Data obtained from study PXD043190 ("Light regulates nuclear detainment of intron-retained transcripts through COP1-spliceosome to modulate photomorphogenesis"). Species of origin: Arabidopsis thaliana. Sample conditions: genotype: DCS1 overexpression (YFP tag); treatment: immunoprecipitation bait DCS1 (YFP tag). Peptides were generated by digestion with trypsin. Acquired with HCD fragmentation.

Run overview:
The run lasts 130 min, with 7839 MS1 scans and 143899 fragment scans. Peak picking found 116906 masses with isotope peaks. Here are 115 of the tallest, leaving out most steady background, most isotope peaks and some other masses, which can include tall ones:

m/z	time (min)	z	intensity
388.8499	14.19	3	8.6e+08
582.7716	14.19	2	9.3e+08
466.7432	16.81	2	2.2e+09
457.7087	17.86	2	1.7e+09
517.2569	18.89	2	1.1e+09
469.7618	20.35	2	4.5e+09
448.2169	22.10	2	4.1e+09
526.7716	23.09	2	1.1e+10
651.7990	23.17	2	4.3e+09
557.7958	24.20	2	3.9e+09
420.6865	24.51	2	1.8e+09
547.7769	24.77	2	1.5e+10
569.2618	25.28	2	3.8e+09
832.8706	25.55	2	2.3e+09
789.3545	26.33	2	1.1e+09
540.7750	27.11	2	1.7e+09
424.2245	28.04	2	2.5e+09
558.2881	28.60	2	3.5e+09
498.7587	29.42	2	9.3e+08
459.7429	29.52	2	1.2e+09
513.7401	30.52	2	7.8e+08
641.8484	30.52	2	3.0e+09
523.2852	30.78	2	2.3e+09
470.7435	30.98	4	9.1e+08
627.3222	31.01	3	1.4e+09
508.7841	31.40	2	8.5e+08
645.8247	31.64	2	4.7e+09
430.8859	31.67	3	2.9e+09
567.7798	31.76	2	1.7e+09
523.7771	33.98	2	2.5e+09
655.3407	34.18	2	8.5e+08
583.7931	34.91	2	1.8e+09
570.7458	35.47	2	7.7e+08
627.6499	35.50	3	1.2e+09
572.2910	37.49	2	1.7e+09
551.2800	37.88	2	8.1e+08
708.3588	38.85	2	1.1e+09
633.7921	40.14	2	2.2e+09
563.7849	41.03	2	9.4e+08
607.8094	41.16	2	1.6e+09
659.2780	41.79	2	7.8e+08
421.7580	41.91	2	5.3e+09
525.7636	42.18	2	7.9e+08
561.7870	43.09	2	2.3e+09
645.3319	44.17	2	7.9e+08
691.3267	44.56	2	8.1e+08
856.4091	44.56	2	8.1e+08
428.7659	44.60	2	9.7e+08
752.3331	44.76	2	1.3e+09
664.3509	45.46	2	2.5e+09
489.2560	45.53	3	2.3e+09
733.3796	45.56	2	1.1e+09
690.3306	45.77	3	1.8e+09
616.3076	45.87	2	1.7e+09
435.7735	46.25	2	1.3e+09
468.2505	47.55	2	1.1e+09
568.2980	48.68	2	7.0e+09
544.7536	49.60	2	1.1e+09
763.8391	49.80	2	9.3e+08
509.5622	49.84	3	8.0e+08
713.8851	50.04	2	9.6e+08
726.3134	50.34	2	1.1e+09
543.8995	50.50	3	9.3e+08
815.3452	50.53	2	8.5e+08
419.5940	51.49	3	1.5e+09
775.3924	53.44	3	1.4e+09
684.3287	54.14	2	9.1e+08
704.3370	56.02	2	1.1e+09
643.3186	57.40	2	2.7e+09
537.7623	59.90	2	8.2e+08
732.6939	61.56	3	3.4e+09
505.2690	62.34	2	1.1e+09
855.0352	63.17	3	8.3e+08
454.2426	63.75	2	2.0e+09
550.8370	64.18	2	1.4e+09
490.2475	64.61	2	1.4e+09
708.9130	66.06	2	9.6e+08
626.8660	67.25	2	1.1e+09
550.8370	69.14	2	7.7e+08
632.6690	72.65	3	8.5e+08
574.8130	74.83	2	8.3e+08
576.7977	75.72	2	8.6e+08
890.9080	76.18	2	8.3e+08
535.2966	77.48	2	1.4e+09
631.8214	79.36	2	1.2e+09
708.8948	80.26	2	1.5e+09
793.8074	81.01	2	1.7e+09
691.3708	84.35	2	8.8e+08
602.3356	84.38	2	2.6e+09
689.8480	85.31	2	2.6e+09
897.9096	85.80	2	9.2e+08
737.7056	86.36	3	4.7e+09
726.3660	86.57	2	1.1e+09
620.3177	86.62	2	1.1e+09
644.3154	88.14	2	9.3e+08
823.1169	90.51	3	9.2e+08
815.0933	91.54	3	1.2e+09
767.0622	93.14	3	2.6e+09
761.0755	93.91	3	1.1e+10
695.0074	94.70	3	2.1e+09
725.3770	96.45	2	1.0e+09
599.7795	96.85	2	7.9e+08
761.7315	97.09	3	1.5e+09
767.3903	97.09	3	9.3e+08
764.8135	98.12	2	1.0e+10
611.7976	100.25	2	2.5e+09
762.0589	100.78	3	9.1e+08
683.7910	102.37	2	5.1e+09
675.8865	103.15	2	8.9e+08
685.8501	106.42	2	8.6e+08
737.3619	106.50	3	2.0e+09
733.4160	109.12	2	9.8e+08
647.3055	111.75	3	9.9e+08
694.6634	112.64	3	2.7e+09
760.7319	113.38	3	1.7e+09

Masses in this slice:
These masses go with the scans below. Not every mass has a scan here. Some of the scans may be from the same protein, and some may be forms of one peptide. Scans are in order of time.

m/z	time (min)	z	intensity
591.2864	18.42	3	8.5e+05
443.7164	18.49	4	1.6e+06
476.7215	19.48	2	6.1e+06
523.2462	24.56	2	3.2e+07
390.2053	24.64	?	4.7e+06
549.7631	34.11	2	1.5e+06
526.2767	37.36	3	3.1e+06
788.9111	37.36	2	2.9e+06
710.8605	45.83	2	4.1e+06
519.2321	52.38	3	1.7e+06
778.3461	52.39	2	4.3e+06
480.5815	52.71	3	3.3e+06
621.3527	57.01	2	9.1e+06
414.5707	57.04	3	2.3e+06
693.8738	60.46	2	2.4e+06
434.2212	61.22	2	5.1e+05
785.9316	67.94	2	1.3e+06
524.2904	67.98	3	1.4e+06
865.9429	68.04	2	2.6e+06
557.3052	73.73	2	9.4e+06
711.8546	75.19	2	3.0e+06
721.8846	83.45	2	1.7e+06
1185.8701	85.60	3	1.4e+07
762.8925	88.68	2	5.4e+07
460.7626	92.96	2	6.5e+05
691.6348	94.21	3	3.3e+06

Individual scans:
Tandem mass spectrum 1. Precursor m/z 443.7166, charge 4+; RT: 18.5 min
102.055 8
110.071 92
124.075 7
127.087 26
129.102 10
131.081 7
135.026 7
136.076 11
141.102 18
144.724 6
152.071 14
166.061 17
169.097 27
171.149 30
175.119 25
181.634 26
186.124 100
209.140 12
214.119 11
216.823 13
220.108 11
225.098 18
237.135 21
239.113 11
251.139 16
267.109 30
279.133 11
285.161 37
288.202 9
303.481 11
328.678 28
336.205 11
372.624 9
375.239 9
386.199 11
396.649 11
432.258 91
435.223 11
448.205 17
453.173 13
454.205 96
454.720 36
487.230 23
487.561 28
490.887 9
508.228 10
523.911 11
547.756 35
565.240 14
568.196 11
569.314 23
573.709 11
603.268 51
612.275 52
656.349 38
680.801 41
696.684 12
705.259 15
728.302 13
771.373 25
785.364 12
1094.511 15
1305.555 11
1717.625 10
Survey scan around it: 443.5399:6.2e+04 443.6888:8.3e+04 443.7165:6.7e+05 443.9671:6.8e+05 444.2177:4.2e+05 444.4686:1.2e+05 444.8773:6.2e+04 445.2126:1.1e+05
Marked peaks:
- 175.119: y1 +R
- 288.202: y2 +I
- 375.239: y3 +S
- 432.258: y4 +G
- 569.314: y5 +H
- 285.161: y5++
- 656.349: y6 +S
- 328.678: y6++
- 771.373: y7 +D
- 454.720: y8++ +H
- 303.481: y8+++
- 1094.511: y10 +GE
- 547.756: y10++
- 612.275: y11++ +E
- 680.801: y12++ +H
- 454.205: y12+++
- 487.230: y13+++ +V
- 214.119: b2 +NV
- 603.268: y11-H2O++
- 186.124: a2
- 209.140: VH-CO internal
- 225.098: SH internal
- 237.135: VH internal
- 239.113: HE-CO internal
- 267.109: HE internal
- 336.205: VVH internal
- 453.173: HEGE internal
- 102.055: imm(E)
- 110.071: imm(H)
- 487.561: y13+++ 13C
Top hit: NVVVHEGEHDSHGSIR
Reliability: secure, 99%
Alternative assignments: none found

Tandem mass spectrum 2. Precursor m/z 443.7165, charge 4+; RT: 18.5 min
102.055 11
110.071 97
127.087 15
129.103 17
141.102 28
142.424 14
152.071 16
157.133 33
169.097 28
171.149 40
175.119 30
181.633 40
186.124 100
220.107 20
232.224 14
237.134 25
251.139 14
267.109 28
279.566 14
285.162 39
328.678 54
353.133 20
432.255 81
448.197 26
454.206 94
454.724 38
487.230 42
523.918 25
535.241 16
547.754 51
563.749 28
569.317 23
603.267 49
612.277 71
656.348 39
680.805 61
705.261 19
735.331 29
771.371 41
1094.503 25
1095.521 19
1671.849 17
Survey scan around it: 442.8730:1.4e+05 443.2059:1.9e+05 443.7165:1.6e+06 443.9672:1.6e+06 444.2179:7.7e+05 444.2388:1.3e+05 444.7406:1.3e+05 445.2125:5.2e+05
Same precursor as scan 1 and at about the same time. Recurring here: scan 1's y7, y8++, y10, y10++, y11++, y12++, y12+++ and y13+++.
Marked peaks:
- 175.119: y1 +R
- 432.255: y4 +GSI
- 569.317: y5 +H
- 285.162: y5++
- 656.348: y6 +S
- 328.678: y6++
- 771.371: y7 +D
- 454.724: y8++ +H
- 1094.503: y10 +GE
- 547.754: y10++
- 612.277: y11++ +E
- 680.805: y12++ +H
- 454.206: y12+++
- 487.230: y13+++ +V
- 603.267: y11-H2O++
- 186.124: a2
- 237.134: VH internal
- 267.109: HE internal
- 102.055: imm(E)
- 110.071: imm(H)
Top hit: NVVVHEGEHDSHGSIR
Reliability: secure, 99%
Alternative assignments: none found

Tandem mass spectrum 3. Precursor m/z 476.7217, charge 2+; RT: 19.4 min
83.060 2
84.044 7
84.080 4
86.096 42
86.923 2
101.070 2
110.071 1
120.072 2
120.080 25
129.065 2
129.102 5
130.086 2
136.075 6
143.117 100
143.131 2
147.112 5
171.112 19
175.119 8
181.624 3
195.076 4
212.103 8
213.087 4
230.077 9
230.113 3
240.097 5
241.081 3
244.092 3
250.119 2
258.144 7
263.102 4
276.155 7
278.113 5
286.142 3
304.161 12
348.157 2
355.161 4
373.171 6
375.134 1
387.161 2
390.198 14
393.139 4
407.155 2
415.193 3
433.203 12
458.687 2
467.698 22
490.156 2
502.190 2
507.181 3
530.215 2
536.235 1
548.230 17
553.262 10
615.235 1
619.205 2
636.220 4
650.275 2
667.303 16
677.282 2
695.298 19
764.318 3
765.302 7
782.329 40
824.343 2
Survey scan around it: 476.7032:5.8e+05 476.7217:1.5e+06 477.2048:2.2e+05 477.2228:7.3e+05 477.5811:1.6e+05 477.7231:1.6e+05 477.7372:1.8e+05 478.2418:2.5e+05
Marked peaks:
- 147.112: y1 +K
- 276.155: y2 +E
- 390.198: y3 +N
- 553.262: y4 +Y
- 667.303: y5 +N
- 782.329: y6 +D
- 171.112: b2 +GL
- 286.142: b3 +D
- 677.282: b6 +NYN
- 129.102: y1-H2O
- 130.086: y1-NH3
- 373.171: y3-NH3
- 536.235: y4-NH3
- 650.275: y5-NH3
- 764.318: y6-H2O
- 765.302: y6-NH3
- 143.117: a2
- 258.144: a3
- 230.077: DN internal
- 244.092: NE internal
- 250.119: NY-CO internal
- 278.113: NY internal
- 393.139: DNY internal
- 407.155: YNE internal
- 507.181: DNYN internal
- 84.044: imm(E-H2O)
- 84.080: imm(K-NH3)
- 86.096: imm(L/I)
- 136.075: imm(Y)
Top hit: GLDNYNEK
Reliability: secure, 99%
Alternative assignments: none found

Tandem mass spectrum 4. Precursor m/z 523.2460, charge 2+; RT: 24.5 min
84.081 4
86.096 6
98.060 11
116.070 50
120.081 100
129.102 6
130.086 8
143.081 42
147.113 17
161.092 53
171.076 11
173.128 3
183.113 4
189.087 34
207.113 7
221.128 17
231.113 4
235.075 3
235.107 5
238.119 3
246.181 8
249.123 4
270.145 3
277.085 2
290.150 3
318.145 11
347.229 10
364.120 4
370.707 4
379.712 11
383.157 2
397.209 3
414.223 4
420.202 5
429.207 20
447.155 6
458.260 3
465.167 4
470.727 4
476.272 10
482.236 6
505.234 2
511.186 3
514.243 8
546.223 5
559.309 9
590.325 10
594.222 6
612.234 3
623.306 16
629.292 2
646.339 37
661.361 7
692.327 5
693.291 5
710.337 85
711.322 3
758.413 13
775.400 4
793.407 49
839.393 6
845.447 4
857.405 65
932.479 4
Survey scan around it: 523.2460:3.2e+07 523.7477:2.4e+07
Marked peaks:
- 147.113: y1 +K
- 246.181: y2 +V
- 347.229: y3 +T
- 476.272: y4 +E
- 623.306: y5 +M[Oxidation]
- 710.337: y6 +S
- 857.405: y7 +F
- 429.207: y7++
- 189.087: b2 +ST
- 129.102: y1-H2O
- 130.086: y1-NH3
- 458.260: y4-H2O
- 559.309: y5-CH4SO
- 646.339: y6-CH4SO
- 692.327: y6-H2O
- 793.407: y7-CH4SO
- 839.393: y7-H2O
- 397.209: y7-CH4SO++
- 420.202: y7-H2O++
- 470.727: y8-H2O++
- 171.076: b2-H2O
- 318.145: b3-H2O
- 161.092: a2
- 514.243: parent-H2O++
- 207.113: FS-CO internal
- 221.128: TF-CO internal
- 231.113: TF-H2O internal
- 235.075: SM[Oxidation] internal
- 235.107: FS internal
- 249.123: TF internal
- 277.085: M[Oxidation]E internal
- 364.120: SM[Oxidation]E internal
- 465.167: SM[Oxidation]ET internal
- 511.186: FSM[Oxidation]E internal
- 84.081: imm(K-NH3)
- 120.081: imm(F)
Top hit: STFSM[Oxidation]ETVK
Reliability: secure, 99%
Alternative assignments: none found

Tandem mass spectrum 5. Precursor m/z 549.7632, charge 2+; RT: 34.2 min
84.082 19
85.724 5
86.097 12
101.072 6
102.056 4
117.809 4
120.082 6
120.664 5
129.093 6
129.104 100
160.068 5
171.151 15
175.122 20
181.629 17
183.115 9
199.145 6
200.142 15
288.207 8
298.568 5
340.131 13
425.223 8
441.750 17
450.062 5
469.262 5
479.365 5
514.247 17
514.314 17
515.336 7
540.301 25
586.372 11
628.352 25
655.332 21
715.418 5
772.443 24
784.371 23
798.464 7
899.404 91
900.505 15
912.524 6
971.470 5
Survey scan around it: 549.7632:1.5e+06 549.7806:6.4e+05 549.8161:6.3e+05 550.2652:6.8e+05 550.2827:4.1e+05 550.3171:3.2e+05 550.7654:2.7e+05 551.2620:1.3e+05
Marked peaks:
- 175.122: y1 +R
- 469.262: y3 +FF
- 540.301: y4 +A
- 655.332: y5 +D
- 784.371: y6 +E
- 899.404: y7 +D
- 514.247: y8++ +K
- 200.142: b2 +AK
- 183.115: b2-NH3
- 84.082: imm(K-NH3)
- 102.056: imm(E)
- 120.082: imm(F)
Top hit: AKDEDAFFR
Reliability: secure, 99%
Alternative assignments: none found

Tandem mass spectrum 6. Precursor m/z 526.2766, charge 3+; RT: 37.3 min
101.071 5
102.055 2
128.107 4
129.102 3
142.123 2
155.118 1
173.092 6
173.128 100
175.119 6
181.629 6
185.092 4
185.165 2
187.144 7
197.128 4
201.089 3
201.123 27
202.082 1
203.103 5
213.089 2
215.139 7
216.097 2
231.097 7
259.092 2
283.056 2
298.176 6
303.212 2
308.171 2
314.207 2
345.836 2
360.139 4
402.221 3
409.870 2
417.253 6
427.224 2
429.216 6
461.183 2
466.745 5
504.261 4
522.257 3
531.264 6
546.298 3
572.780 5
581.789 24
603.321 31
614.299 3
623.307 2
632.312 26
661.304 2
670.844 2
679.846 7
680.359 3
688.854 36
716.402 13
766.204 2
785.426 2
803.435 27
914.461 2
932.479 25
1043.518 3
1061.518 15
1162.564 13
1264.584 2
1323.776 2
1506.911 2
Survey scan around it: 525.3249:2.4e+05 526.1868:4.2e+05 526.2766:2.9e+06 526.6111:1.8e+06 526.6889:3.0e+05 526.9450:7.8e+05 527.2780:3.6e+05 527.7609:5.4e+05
Marked peaks:
- 175.119: y1 +R
- 303.212: y2 +K
- 417.253: y3 +N
- 546.298: y4 +E
- 603.321: y5 +G
- 716.402: y6 +I
- 803.435: y7 +S
- 402.221: y7++
- 932.479: y8 +E
- 466.745: y8++
- 1061.518: y9 +E
- 531.264: y9++
- 1162.564: y10 +T
- 581.789: y10++
- 632.312: y11++ +T
- 688.854: y12++ +L
- 201.123: b2 +TV
- 314.207: b3 +L
- 785.426: y7-H2O
- 914.461: y8-H2O
- 1043.518: y9-H2O
- 522.257: y9-H2O++
- 572.780: y10-H2O++
- 623.307: y11-H2O++
- 679.846: y12-H2O++
- 173.128: a2
- 185.092: TT-H2O internal
- 187.144: LT-CO internal
- 197.128: LT-H2O internal
- 203.103: TT internal
- 213.089: TE-H2O internal
- 215.139: LT internal
- 231.097: TE internal
- 259.092: EE internal
- 360.139: TEE internal
- 102.055: imm(E)
Top hit: TVLTTEESIGENKR
Reliability: secure, 99%
Alternative assignments: none found

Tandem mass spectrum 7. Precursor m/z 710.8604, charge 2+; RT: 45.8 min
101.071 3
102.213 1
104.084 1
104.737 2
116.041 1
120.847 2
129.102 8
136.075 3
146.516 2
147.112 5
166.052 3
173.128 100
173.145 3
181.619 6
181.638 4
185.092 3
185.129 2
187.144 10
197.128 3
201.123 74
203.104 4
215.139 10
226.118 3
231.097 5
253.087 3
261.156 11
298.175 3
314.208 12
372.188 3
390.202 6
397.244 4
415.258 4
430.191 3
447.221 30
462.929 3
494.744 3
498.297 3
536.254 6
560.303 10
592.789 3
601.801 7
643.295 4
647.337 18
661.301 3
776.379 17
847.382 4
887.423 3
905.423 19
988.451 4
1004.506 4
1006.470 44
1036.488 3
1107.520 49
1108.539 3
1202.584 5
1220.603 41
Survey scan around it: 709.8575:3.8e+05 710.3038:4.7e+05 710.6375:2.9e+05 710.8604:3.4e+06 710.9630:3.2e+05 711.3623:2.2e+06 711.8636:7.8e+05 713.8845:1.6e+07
Compared with scan 6, this peptide measures about 156.10 Da lighter. Recurring here: scan 6's b2 and b3. Shifted by that mass: that scan's y2 to 147.112 (y1 here), y3 to 261.156 (y2 here), y4 to 390.202 (y3 here), y5 to 447.221 (y4 here), y6 to 560.303 (y5 here).
Marked peaks:
- 147.112: y1 +K
- 261.156: y2 +N
- 390.202: y3 +E
- 447.221: y4 +G
- 560.303: y5 +I
- 647.337: y6 +S
- 776.379: y7 +E
- 905.423: y8 +E
- 1006.470: y9 +T
- 1107.520: y10 +T
- 1220.603: y11 +L
- 201.123: b2 +TV
- 314.208: b3 +L
- 415.258: b4 +T
- 129.102: y1-H2O
- 372.188: y3-H2O
- 430.191: y4-NH3
- 988.451: y9-H2O
- 1202.584: y11-H2O
- 601.801: y11-H2O++
- 397.244: b4-H2O
- 498.297: b5-H2O
- 173.128: a2
- 185.092: TT-H2O internal
- 187.144: LT-CO internal
- 197.128: LT-H2O internal
- 203.104: TT internal
- 215.139: LT internal
- 231.097: TE internal
Top hit: TVLTTEESIGENK
Reliability: secure, 99%
Alternative assignments: none found

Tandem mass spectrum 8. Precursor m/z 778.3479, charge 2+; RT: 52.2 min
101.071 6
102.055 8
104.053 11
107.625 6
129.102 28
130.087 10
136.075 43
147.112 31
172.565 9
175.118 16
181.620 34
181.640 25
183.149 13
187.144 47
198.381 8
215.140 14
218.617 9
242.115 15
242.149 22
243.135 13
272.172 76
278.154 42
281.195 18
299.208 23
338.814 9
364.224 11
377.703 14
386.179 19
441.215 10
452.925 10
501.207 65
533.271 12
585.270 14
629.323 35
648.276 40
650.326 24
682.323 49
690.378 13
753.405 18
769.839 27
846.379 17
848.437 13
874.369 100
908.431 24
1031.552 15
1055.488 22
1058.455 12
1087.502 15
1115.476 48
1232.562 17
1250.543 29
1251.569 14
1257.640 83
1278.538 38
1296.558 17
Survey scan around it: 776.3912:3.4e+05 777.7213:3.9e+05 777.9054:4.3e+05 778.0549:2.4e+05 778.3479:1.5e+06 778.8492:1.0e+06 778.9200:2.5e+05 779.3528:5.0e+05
Marked peaks:
- 147.112: y1 +K
- 278.154: y2 +M
- 441.215: y3 +Y
- 585.270: y5 +SG
- 682.323: y6 +P
- 1055.488: y9 +FPE
- 386.179: b3 +RND
- 501.207: b4 +D
- 648.276: b5 +F
- 874.369: b7 +PE
- 1058.455: b9 +PS
- 1115.476: b10 +G
- 1278.538: b11 +Y
- 129.102: y1-H2O
- 130.087: y1-NH3
- 846.379: a7
- 1250.543: a11
- 769.839: parent-NH3++
- 242.115: PSG internal
- 102.055: imm(E)
- 104.053: imm(M)
- 136.075: imm(Y)
Top hit: RNDDFPEPSGYMK
Reliability: secure, 99%
Alternative assignments: none found

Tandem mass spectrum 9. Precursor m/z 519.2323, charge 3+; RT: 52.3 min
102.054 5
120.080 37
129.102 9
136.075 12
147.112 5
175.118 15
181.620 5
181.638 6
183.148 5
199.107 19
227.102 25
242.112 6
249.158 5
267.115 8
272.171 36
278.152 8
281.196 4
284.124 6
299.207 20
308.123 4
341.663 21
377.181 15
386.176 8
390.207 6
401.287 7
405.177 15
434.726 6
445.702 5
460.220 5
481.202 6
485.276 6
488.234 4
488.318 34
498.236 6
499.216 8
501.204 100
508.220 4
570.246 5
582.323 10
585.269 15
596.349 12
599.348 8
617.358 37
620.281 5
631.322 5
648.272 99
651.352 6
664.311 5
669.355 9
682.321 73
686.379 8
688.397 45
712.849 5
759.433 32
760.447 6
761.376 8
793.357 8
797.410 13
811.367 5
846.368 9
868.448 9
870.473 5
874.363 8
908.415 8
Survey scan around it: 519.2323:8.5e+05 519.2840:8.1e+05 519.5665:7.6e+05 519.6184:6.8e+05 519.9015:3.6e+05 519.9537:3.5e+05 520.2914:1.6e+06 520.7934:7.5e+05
Same neutral mass as scan 8, at another charge and at about the same time. Recurring here: scan 8's b3, b4, b5, b7, y1, y2, y5 and y6.
Marked peaks:
- 147.112: y1 +K
- 278.152: y2 +M
- 498.236: y4 +GY
- 585.269: y5 +S
- 682.321: y6 +P
- 341.663: y6++
- 811.367: y7 +E
- 908.415: y8 +P
- 386.176: b3 +RND
- 501.204: b4 +D
- 648.272: b5 +F
- 874.363: b7 +PE
- 129.102: y1-H2O
- 664.311: y6-H2O
- 793.357: y7-H2O
- 445.702: y8-H2O++
- 620.281: a5
- 846.368: a7
- 199.107: PE-CO internal
- 227.102: PE internal
- 242.112: PSG internal
- 308.123: SGY internal
- 405.177: PSGY internal
- 102.054: imm(E)
- 120.080: imm(F)
- 136.075: imm(Y)
Top hit: RNDDFPEPSGYMK
Reliability: secure, 99%
Alternative assignments: none found

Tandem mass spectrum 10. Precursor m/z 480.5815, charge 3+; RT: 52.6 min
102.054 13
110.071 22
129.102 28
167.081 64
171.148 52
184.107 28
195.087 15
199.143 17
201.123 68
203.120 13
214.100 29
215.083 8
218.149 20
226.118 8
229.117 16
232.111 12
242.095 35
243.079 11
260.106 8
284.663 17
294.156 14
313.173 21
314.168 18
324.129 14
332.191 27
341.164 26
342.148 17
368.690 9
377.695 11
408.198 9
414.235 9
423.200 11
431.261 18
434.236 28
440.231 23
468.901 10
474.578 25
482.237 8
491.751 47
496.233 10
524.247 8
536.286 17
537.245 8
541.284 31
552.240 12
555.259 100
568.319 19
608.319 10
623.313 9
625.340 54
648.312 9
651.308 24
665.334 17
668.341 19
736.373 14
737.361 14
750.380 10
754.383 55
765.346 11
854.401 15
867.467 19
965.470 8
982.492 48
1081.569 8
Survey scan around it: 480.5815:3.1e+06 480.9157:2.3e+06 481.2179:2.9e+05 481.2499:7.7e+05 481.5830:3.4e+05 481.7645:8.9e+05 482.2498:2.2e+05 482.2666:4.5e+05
Marked peaks:
- 218.149: y2 +KA
- 332.191: y3 +N
- 431.261: y4 +V
- 568.319: y5 +H
- 284.663: y5++
- 625.340: y6 +G
- 313.173: y6++
- 754.383: y7 +E
- 377.695: y7++
- 867.467: y8 +I
- 434.236: y8++
- 982.492: y9 +D
- 491.751: y9++
- 1081.569: y10 +V
- 541.284: y10++
- 260.106: b2 +QM
- 201.123: y2-NH3
- 414.235: y4-NH3
- 608.319: y6-NH3
- 736.373: y7-H2O
- 737.361: y7-NH3
- 368.690: y7-H2O++
- 965.470: y9-NH3
- 242.095: b2-H2O
- 243.079: b2-NH3
- 341.164: b3-H2O
- 342.148: b3-NH3
- 440.231: b4-H2O
- 555.259: b5-H2O
- 668.341: b6-H2O
- 854.401: b8-H2O
- 496.233: b9-H2O++
- 232.111: a2
- 474.578: parent-H2O+++
- 171.148: VV-CO internal
- 195.087: GH internal
- 199.143: VV internal
- 229.117: DI internal
- 294.156: GHV internal
- 314.168: VVD internal
- 324.129: EGH internal
- 408.198: GHVN internal
- 423.200: EGHV internal
- 102.054: imm(E)
- 110.071: imm(H)
Top hit: QMVVDIEGHVNKA
Reliability: secure, 99%
Alternative assignments: none found

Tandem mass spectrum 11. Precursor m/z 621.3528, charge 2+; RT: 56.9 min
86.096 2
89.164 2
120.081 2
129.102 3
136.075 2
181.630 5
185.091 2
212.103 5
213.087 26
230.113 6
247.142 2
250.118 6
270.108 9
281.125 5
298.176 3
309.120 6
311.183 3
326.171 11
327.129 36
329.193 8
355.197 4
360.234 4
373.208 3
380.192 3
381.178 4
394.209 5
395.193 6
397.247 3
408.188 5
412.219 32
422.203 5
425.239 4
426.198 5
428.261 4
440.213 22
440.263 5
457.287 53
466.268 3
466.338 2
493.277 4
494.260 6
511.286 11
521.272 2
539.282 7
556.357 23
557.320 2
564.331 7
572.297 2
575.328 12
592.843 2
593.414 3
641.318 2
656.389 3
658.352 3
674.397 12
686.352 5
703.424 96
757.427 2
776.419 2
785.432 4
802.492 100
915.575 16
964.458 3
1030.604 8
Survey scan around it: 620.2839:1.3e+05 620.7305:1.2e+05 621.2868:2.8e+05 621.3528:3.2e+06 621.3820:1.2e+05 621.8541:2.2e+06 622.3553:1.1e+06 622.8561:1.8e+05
Marked peaks:
- 360.234: y3 +GRK
- 457.287: y4 +P
- 556.357: y5 +V
- 703.424: y6 +F
- 802.492: y7 +V
- 915.575: y8 +I
- 1030.604: y9 +D
- 564.331: y10++ +P
- 592.843: y11++ +G
- 212.103: b3 +GGP
- 327.129: b4 +D
- 440.213: b5 +I
- 539.282: b6 +V
- 686.352: b7 +F
- 129.102: y1-H2O
- 440.263: y4-NH3
- 309.120: b4-H2O
- 422.203: b5-H2O
- 521.272: b6-H2O
- 412.219: a5
- 511.286: a6
- 658.352: a7
- 185.091: PD-CO internal
- 213.087: PD internal
- 247.142: VF internal
- 270.108: GPD internal
- 311.183: PGR internal
- 326.171: PDI internal
- 425.239: PDIV internal
- 86.096: imm(L/I)
- 120.081: imm(F)
Top hit: GGPDIVFVPGRK
Reliability: secure, 99%
Alternative assignments: none found

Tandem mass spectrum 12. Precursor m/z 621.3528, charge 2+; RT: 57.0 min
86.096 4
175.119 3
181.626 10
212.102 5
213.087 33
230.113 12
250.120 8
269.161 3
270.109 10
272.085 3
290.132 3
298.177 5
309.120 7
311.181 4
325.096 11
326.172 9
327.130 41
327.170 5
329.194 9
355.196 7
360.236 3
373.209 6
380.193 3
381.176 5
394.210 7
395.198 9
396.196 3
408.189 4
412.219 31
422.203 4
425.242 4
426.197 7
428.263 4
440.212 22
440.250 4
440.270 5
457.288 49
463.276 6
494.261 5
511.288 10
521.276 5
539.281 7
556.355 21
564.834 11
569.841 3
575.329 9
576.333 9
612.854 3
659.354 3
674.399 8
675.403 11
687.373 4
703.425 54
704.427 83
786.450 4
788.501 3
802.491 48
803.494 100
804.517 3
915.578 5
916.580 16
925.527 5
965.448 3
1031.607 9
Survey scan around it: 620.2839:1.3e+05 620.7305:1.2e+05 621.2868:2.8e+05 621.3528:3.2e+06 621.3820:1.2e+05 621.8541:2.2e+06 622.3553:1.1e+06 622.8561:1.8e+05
Same precursor as scan 11 and at about the same time. Shared peaks include that scan's b5, b6, y3, y4, y5, y6, y7 and y8.
Marked peaks:
- 360.236: y3 +GRK
- 457.288: y4 +P
- 556.355: y5 +V
- 703.425: y6 +F
- 802.491: y7 +V
- 915.578: y8 +I
- 212.102: b3 +GGP
- 327.130: b4 +D
- 440.212: b5 +I
- 539.281: b6 +V
- 309.120: b4-H2O
- 422.203: b5-H2O
- 521.276: b6-H2O
- 412.219: a5
- 511.288: a6
- 270.109: GPD internal
- 311.181: PGR internal
- 326.172: PDI internal
- 425.242: PDIV internal
- 86.096: imm(L/I)
Top hit: GGPDIVFVPGRK
Reliability: secure, 99%
Alternative assignments: none found

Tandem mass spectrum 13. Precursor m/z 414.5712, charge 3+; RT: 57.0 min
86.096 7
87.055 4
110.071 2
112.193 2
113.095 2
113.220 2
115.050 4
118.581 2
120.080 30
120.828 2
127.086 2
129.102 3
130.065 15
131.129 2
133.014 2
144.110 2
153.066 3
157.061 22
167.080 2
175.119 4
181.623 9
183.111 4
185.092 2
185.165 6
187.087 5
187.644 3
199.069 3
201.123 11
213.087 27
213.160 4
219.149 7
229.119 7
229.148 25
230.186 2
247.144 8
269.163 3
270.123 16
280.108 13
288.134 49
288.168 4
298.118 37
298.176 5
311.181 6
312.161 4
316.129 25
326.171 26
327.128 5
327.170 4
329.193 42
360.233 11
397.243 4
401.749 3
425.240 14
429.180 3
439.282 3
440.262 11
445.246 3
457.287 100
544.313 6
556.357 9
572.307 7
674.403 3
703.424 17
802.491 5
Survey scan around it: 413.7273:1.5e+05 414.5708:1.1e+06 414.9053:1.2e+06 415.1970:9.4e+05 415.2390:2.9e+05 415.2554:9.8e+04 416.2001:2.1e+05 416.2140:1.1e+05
The same neutral mass as scan 11, in a different charge state and at about the same time. The peaks in common include that scan's b4, y3, y4, y5, y6 and y7.
Marked peaks:
- 360.233: y3 +GRK
- 457.287: y4 +P
- 229.148: y4++
- 556.357: y5 +V
- 703.424: y6 +F
- 802.491: y7 +V
- 401.749: y7++
- 115.050: b2 +GG
- 327.128: b4 +PD
- 129.102: y1-H2O
- 440.262: y4-NH3
- 87.055: a2
- 311.181: PGR internal
- 326.171: PDI internal
- 425.240: PDIV internal
- 572.307: PDIVF internal
- 86.096: imm(L/I)
- 120.080: imm(F)
Top hit: GGPDIVFVPGRK
Reliability: secure, 99%
Alternative assignments: none found

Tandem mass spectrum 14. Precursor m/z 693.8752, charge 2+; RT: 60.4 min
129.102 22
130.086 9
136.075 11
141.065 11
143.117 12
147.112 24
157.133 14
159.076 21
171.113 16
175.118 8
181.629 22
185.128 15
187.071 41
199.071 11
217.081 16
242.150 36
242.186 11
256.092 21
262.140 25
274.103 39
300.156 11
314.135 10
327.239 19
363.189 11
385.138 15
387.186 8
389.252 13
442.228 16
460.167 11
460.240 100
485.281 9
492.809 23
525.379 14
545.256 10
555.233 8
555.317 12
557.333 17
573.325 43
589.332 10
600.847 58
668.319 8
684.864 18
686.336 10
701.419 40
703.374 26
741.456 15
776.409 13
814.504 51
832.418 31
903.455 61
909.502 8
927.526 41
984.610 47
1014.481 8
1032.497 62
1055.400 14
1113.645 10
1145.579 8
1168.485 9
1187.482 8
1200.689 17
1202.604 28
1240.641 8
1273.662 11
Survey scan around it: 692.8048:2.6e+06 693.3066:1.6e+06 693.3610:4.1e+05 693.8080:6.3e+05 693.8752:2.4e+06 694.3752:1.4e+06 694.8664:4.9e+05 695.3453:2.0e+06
Marked peaks:
- 147.112: y1 +K
- 262.140: y2 +D
- 363.189: y3 +T
- 460.240: y4 +P
- 573.325: y5 +L
- 701.419: y6 +K
- 814.504: y7 +L
- 984.610: y9 +GL
- 492.809: y9++
- 1113.645: y10 +E
- 557.333: y10++
- 1200.689: y11 +S
- 600.847: y11++
- 187.071: b2 +GE
- 274.103: b3 +S
- 460.167: b5 +EG
- 686.336: b7 +LL
- 1240.641: b12
- 129.102: y1-H2O
- 130.086: y1-NH3
- 442.228: y4-H2O
- 555.317: y5-H2O
- 256.092: b3-H2O
- 385.138: b4-H2O
- 668.319: b7-H2O
- 909.502: b9-H2O
- 159.076: a2
- 143.117: GL-CO internal
- 171.113: GL internal
- 199.071: ES-H2O internal
- 217.081: ES internal
- 242.186: LK internal
- 300.156: EGL internal
- 314.135: PTD internal
- 387.186: SEGL internal
Top hit: GESEGLLKLPTDK
Reliability: secure, 99%
Alternative assignments: none found

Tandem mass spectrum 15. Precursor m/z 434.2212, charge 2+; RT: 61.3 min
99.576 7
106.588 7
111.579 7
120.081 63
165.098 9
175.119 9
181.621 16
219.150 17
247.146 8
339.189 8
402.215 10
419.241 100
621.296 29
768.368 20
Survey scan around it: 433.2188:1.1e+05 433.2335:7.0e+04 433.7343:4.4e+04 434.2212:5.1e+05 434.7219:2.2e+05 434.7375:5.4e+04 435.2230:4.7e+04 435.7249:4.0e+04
Marked peaks:
- 175.119: y1 +R
- 419.241: y3 +PF
- 621.296: y5 +SD
- 768.368: y6 +F
- 247.146: b2 +VF
- 402.215: y3-NH3
- 219.150: a2
- 120.081: imm(F)
Top hit: VFSDPFR
Reliability: secure, 98%
Alternative assignments: none found

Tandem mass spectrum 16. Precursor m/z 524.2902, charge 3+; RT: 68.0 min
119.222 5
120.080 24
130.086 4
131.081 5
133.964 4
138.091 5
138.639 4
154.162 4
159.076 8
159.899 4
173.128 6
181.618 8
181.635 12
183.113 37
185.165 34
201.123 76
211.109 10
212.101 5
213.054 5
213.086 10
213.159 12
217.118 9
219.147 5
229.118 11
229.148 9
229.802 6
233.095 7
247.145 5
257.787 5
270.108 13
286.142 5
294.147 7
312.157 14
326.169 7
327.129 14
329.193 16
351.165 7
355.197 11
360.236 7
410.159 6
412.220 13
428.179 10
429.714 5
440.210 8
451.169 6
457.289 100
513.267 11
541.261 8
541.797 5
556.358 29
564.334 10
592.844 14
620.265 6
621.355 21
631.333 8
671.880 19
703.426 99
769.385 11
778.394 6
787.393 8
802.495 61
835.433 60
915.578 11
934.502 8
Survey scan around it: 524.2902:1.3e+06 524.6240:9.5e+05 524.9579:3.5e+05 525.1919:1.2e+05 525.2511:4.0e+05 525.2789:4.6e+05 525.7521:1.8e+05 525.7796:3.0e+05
Against scan 13, the neutral mass is about 329.16 Da heavier. Shared peaks include that scan's y3, y4, y4++, y5, y6 and y7.
Marked peaks:
- 360.236: y3 +GRK
- 457.289: y4 +P
- 229.148: y4++
- 556.358: y5 +V
- 703.426: y6 +F
- 802.495: y7 +V
- 915.578: y8 +I
- 564.334: y10++ +PD
- 592.844: y11++ +G
- 621.355: y12++ +G
- 671.880: y13++ +T
- 229.118: b2 +EV
- 541.261: b6
- 130.086: y1-NH3
- 211.109: b2-H2O
- 312.157: b3-H2O
- 201.123: a2
- 513.267: a6
- 131.081: TG-CO internal
- 159.076: TG internal
- 185.165: IV-CO internal
- 212.101: GGP internal
- 213.086: PD internal
- 213.159: IV internal
- 247.145: VF internal
- 270.108: GPD internal
- 326.169: PDI internal
- 327.129: GGPD internal
- 120.080: imm(F)
Top hit: EVTGGPDIVFVPGRK
Reliability: secure, 99%
Alternative assignments: none found

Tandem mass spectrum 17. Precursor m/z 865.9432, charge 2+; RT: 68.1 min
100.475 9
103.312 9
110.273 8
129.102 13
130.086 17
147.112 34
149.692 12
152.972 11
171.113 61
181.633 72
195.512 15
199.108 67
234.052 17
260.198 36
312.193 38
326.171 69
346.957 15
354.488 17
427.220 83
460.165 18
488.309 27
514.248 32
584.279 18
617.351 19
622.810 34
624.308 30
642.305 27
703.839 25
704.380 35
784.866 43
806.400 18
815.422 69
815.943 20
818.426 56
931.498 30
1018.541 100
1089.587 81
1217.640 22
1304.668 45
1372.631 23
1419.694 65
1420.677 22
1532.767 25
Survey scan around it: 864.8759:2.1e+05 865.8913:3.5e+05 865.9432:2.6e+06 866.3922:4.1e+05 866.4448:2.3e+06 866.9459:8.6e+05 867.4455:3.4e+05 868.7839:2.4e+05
Marked peaks:
- 147.112: y1 +K
- 260.198: y2 +I
- 488.309: y4 +EV
- 617.351: y5 +E
- 704.380: y6 +S
- 818.426: y7 +N
- 931.498: y8 +L
- 1018.541: y9 +S
- 1089.587: y10 +A
- 1217.640: y11 +Q
- 1304.668: y12 +S
- 1419.694: y13 +D
- 1532.767: y14 +L
- 815.422: y15++ +P
- 199.108: b2 +TP
- 312.193: b3 +L
- 427.220: b4 +D
- 514.248: b5 +S
- 642.305: b6 +Q
- 1372.631: b13
- 129.102: y1-H2O
- 130.086: y1-NH3
- 806.400: y15-H2O++
- 624.308: b6-H2O
- 171.113: a2
- 326.171: PLD internal
- 460.165: NSEE internal
Top hit: TPLDSQASLNSEEVIK
Reliability: secure, 99%
Alternative assignments: none found

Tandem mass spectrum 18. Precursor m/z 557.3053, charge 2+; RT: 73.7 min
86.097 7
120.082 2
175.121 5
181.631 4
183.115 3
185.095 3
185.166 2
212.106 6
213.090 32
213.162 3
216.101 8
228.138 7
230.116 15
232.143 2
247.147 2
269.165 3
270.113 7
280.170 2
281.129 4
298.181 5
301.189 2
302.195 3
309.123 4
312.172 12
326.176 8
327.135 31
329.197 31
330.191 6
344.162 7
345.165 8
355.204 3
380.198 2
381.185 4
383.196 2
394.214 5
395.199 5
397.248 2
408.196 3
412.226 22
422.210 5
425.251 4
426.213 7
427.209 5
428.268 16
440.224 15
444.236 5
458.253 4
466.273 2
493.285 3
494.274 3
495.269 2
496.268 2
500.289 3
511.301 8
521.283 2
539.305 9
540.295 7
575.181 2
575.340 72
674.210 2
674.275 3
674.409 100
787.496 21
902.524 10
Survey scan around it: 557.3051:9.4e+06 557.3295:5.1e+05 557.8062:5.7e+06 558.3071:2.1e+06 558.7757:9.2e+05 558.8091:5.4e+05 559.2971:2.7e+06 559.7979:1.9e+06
Against scan 11, the neutral mass is about 128.10 Da lighter. Shared peaks include scan 11's b3, b4 and b5. Shifted by that mass: scan 11's y3 to 232.143 (y2 here), y4 to 329.197 (y3 here), y5 to 428.268 (y4 here), y6 to 575.340 (y5 here), y7 to 674.409 (y6 here).
Marked peaks:
- 175.121: y1 +R
- 232.143: y2 +G
- 329.197: y3 +P
- 428.268: y4 +V
- 575.340: y5 +F
- 674.409: y6 +V
- 787.496: y7 +I
- 902.524: y8 +D
- 500.289: y9++ +P
- 212.106: b3 +GGP
- 327.135: b4 +D
- 440.224: b5 +I
- 312.172: y3-NH3
- 309.123: b4-H2O
- 422.210: b5-H2O
- 521.283: b6-H2O
- 412.226: a5
- 185.095: PD-CO internal
- 185.166: IV-CO internal
- 213.090: PD internal
- 213.162: IV internal
- 247.147: VF internal
- 270.113: GPD internal
- 326.176: PDI internal
- 383.196: GPDI internal
- 86.097: imm(L/I)
- 120.082: imm(F)
Top hit: GGPDIVFVPGR
Reliability: secure, 99%
Alternative assignments: none found

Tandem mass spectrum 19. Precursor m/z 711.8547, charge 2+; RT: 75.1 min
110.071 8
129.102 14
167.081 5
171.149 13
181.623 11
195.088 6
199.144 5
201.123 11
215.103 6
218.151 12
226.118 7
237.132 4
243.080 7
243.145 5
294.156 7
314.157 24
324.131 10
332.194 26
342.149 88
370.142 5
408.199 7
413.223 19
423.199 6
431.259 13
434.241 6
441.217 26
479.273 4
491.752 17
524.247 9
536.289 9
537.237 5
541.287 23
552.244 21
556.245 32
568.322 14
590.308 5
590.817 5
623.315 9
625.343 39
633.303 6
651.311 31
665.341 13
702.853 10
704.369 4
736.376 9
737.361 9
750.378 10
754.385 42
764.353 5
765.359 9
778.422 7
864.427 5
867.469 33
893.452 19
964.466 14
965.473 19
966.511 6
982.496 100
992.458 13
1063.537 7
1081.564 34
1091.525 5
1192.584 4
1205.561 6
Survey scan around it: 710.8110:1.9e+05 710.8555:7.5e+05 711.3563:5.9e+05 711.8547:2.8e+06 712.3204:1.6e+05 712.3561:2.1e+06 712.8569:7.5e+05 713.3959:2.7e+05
Compared with scan 10, this peptide measures about 17.03 Da lighter. Shared peaks include that scan's y6, y7, y8, y8++, y9, y9++, y10 and y10++. Moved by the same mass: that scan's b2 to 243.080.
Marked peaks:
- 218.151: y2 +KA
- 332.194: y3 +N
- 431.259: y4 +V
- 568.322: y5 +H
- 625.343: y6 +G
- 754.385: y7 +E
- 867.469: y8 +I
- 434.241: y8++
- 982.496: y9 +D
- 491.752: y9++
- 1081.564: y10 +V
- 541.287: y10++
- 590.817: y11++ +V
- 243.080: b2 +[Gln->pyro-Glu]-QM
- 342.149: b3 +V
- 441.217: b4 +V
- 556.245: b5 +D
- 992.458: b9
- 1091.525: b10 +V
- 1205.561: b11 +N
- 201.123: y2-NH3
- 736.376: y7-H2O
- 737.361: y7-NH3
- 965.473: y9-NH3
- 314.157: a3
- 413.223: a4
- 702.853: parent-H2O++
- 171.149: VV-CO internal
- 195.088: GH internal
- 199.144: VV internal
- 215.103: VD internal
- 243.145: NK internal
- 294.156: GHV internal
- 324.131: EGH internal
- 408.199: GHVN internal
- 423.199: EGHV internal
- 479.273: HVNK internal
- 110.071: imm(H)
Top hit: [Gln->pyro-Glu]-QMVVDIEGHVNKA
Reliability: secure, 99%
Alternative assignments: none found

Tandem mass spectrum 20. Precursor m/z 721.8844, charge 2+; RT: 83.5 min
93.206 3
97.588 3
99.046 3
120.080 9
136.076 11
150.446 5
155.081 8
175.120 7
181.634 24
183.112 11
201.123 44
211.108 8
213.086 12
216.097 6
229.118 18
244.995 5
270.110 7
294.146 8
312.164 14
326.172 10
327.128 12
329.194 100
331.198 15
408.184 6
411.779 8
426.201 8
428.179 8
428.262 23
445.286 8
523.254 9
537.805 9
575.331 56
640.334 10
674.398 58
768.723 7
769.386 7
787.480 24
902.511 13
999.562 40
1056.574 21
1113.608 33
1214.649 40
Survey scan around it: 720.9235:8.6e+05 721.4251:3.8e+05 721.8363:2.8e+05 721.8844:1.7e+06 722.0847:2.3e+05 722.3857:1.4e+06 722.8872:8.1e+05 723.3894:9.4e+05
Against scan 16, the neutral mass is about 128.09 Da lighter. The peaks in common include that scan's b2. Moved by the same mass: that scan's y4 to 329.194 (y3 here), y5 to 428.262 (y4 here), y6 to 575.331 (y5 here), y7 to 674.398 (y6 here), y8 to 787.480 (y7 here).
Marked peaks:
- 175.120: y1 +R
- 329.194: y3 +PG
- 428.262: y4 +V
- 575.331: y5 +F
- 674.398: y6 +V
- 787.480: y7 +I
- 902.511: y8 +D
- 999.562: y9 +P
- 1056.574: y10 +G
- 1113.608: y11 +G
- 1214.649: y12 +T
- 229.118: b2 +EV
- 312.164: y3-NH3
- 211.108: b2-H2O
- 426.201: b5-H2O
- 523.254: b6-H2O
- 201.123: a2
- 155.081: GP internal
- 213.086: PD internal
- 216.097: TGG internal
- 270.110: GPD internal
- 326.172: PDI internal
- 327.128: GGPD internal
- 120.080: imm(F)
Top hit: EVTGGPDIVFVPGR
Reliability: secure, 99%
Alternative assignments: none found

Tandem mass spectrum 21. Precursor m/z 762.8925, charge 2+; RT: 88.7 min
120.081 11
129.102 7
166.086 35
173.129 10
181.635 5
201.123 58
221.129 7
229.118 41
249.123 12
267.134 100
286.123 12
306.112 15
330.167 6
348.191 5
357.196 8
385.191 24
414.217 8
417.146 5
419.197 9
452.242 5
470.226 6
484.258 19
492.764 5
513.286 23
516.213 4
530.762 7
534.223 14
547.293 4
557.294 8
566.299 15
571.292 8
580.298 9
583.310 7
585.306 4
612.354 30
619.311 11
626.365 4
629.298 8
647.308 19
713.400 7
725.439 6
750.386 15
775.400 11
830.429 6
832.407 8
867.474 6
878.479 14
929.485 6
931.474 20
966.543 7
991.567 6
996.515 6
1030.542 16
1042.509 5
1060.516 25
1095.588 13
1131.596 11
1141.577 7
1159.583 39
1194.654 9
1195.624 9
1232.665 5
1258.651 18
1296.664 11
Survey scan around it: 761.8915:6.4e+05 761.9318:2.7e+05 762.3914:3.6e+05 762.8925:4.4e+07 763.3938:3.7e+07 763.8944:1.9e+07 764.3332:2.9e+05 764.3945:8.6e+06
Marked peaks: no ion series assigned
Top hit: unassigned

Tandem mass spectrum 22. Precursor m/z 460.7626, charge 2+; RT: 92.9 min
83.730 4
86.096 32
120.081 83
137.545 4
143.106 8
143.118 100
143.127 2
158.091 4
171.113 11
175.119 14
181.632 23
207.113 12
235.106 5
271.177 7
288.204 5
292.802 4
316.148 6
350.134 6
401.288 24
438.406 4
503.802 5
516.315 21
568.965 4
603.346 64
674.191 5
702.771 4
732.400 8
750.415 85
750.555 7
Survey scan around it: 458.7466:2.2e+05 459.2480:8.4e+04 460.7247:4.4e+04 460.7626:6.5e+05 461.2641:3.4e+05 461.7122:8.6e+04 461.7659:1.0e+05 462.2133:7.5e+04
Marked peaks:
- 175.119: y1 +R
- 288.204: y2 +L
- 401.288: y3 +L
- 603.346: y5 +DS
- 750.415: y6 +F
- 171.113: b2 +VA
- 158.091: y1-NH3
- 271.177: y2-NH3
- 732.400: y6-H2O
- 143.118: a2
- 316.148: DSL internal
- 350.134: FDS internal
- 86.096: imm(L/I)
- 120.081: imm(F)
Top hit: VAFDSLLR
Reliability: favoured, 80%
Alternative assignments: VAFSDLLR - outside chance, 5%
These differ by one swap of neighbours.

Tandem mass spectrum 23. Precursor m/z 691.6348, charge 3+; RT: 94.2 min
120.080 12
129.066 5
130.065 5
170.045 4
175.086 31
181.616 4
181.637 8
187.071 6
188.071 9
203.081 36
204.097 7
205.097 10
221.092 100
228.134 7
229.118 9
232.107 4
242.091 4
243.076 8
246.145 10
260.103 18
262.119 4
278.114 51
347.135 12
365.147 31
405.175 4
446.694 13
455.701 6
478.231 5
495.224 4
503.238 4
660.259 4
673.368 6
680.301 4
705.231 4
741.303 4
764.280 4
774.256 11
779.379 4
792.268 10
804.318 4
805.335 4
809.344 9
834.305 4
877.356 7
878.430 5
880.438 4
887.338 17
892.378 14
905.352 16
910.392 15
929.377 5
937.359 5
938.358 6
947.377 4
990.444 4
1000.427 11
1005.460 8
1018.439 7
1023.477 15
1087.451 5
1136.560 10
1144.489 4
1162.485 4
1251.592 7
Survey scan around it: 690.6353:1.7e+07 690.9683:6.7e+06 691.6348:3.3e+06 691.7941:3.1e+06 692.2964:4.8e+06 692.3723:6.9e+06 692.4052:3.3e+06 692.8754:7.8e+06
Marked peaks: no ion series assigned
Top hit: unidentified

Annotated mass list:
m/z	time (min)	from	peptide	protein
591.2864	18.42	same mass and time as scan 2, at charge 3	NVVVHEGEHDSHGSIR	AT4G23670 protein (Q9SUR0)
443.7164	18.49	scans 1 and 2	NVVVHEGEHDSHGSIR	AT4G23670 protein (Q9SUR0)
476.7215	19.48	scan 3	GLDNYNEK	AT4g30010/F6G3_40 (Q9SZV4)
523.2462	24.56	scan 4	STFSM[Oxidation]ETVK	AT4g30010/F6G3_40 (Q9SZV4)
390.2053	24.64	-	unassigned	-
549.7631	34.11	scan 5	AKDEDAFFR	APX3
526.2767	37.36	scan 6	TVLTTEESIGENKR	Uncharacterized protein (A0A654GDA3)
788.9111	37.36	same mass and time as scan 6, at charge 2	TVLTTEESIGENKR	Uncharacterized protein (A0A654GDA3)
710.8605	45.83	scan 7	TVLTTEESIGENK	Uncharacterized protein (A0A654GDA3)
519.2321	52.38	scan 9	RNDDFPEPSGYMK	AT4G23670 protein (Q9SUR0)
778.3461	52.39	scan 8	RNDDFPEPSGYMK	AT4G23670 protein (Q9SUR0)
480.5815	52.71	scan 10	QMVVDIEGHVNKA	AT4G23670 protein (Q9SUR0)
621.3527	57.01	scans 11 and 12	GGPDIVFVPGRK	APX3
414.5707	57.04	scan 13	GGPDIVFVPGRK	APX3
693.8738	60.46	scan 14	GESEGLLKLPTDK	APX3
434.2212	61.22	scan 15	VFSDPFR	TRS120
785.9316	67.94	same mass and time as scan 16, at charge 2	EVTGGPDIVFVPGRK	APX3
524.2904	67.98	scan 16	EVTGGPDIVFVPGRK	APX3
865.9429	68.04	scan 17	TPLDSQASLNSEEVIK	TRS120
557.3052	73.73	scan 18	GGPDIVFVPGR	APX3
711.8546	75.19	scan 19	[Gln->pyro-Glu]-QMVVDIEGHVNKA	AT4G23670 protein (Q9SUR0)
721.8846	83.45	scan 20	EVTGGPDIVFVPGR	APX3
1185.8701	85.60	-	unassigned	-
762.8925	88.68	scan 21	unassigned	-
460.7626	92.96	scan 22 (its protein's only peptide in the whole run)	VAFDSLLR (uncertain)	Ubiquitin-like protease family profile domain-containing protein (A0A178VSC7), if the peptide is right (rests on one peptide)
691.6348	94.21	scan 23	unassigned	-

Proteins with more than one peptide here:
- Scans 1, 2, 8, 9, 10 and 19: 3 peptides of AT4G23670 protein (At4g23670, Q9SUR0). These scans cover residues 41-56, 123-135 and 139-151 of its 151 residues.
- Scans 3 and 4: 2 peptides of AT4g30010/F6G3_40 (At4g30010, Q9SZV4). These scans cover residues 24-32 and 38-45 of its 90 residues.
- Scans 5, 11, 12, 13, 14, 16, 18 and 20: 6 peptides of L-ascorbate peroxidase 3 (APX3, Q42564). These scans cover residues 104-118, 194-206 and 222-230 of its 287 residues.
- Scans 6 and 7: 2 peptides of Uncharacterized protein (At5g62140, A0A654GDA3). These scans cover residues 175-188 of its 241 residues.
- Scans 15 and 17: 2 peptides of Trafficking protein particle complex II-specific subunit 120 homolog (TRS120, Q9FY61). These scans cover residues 194-209 and 666-672 of its 1186 residues.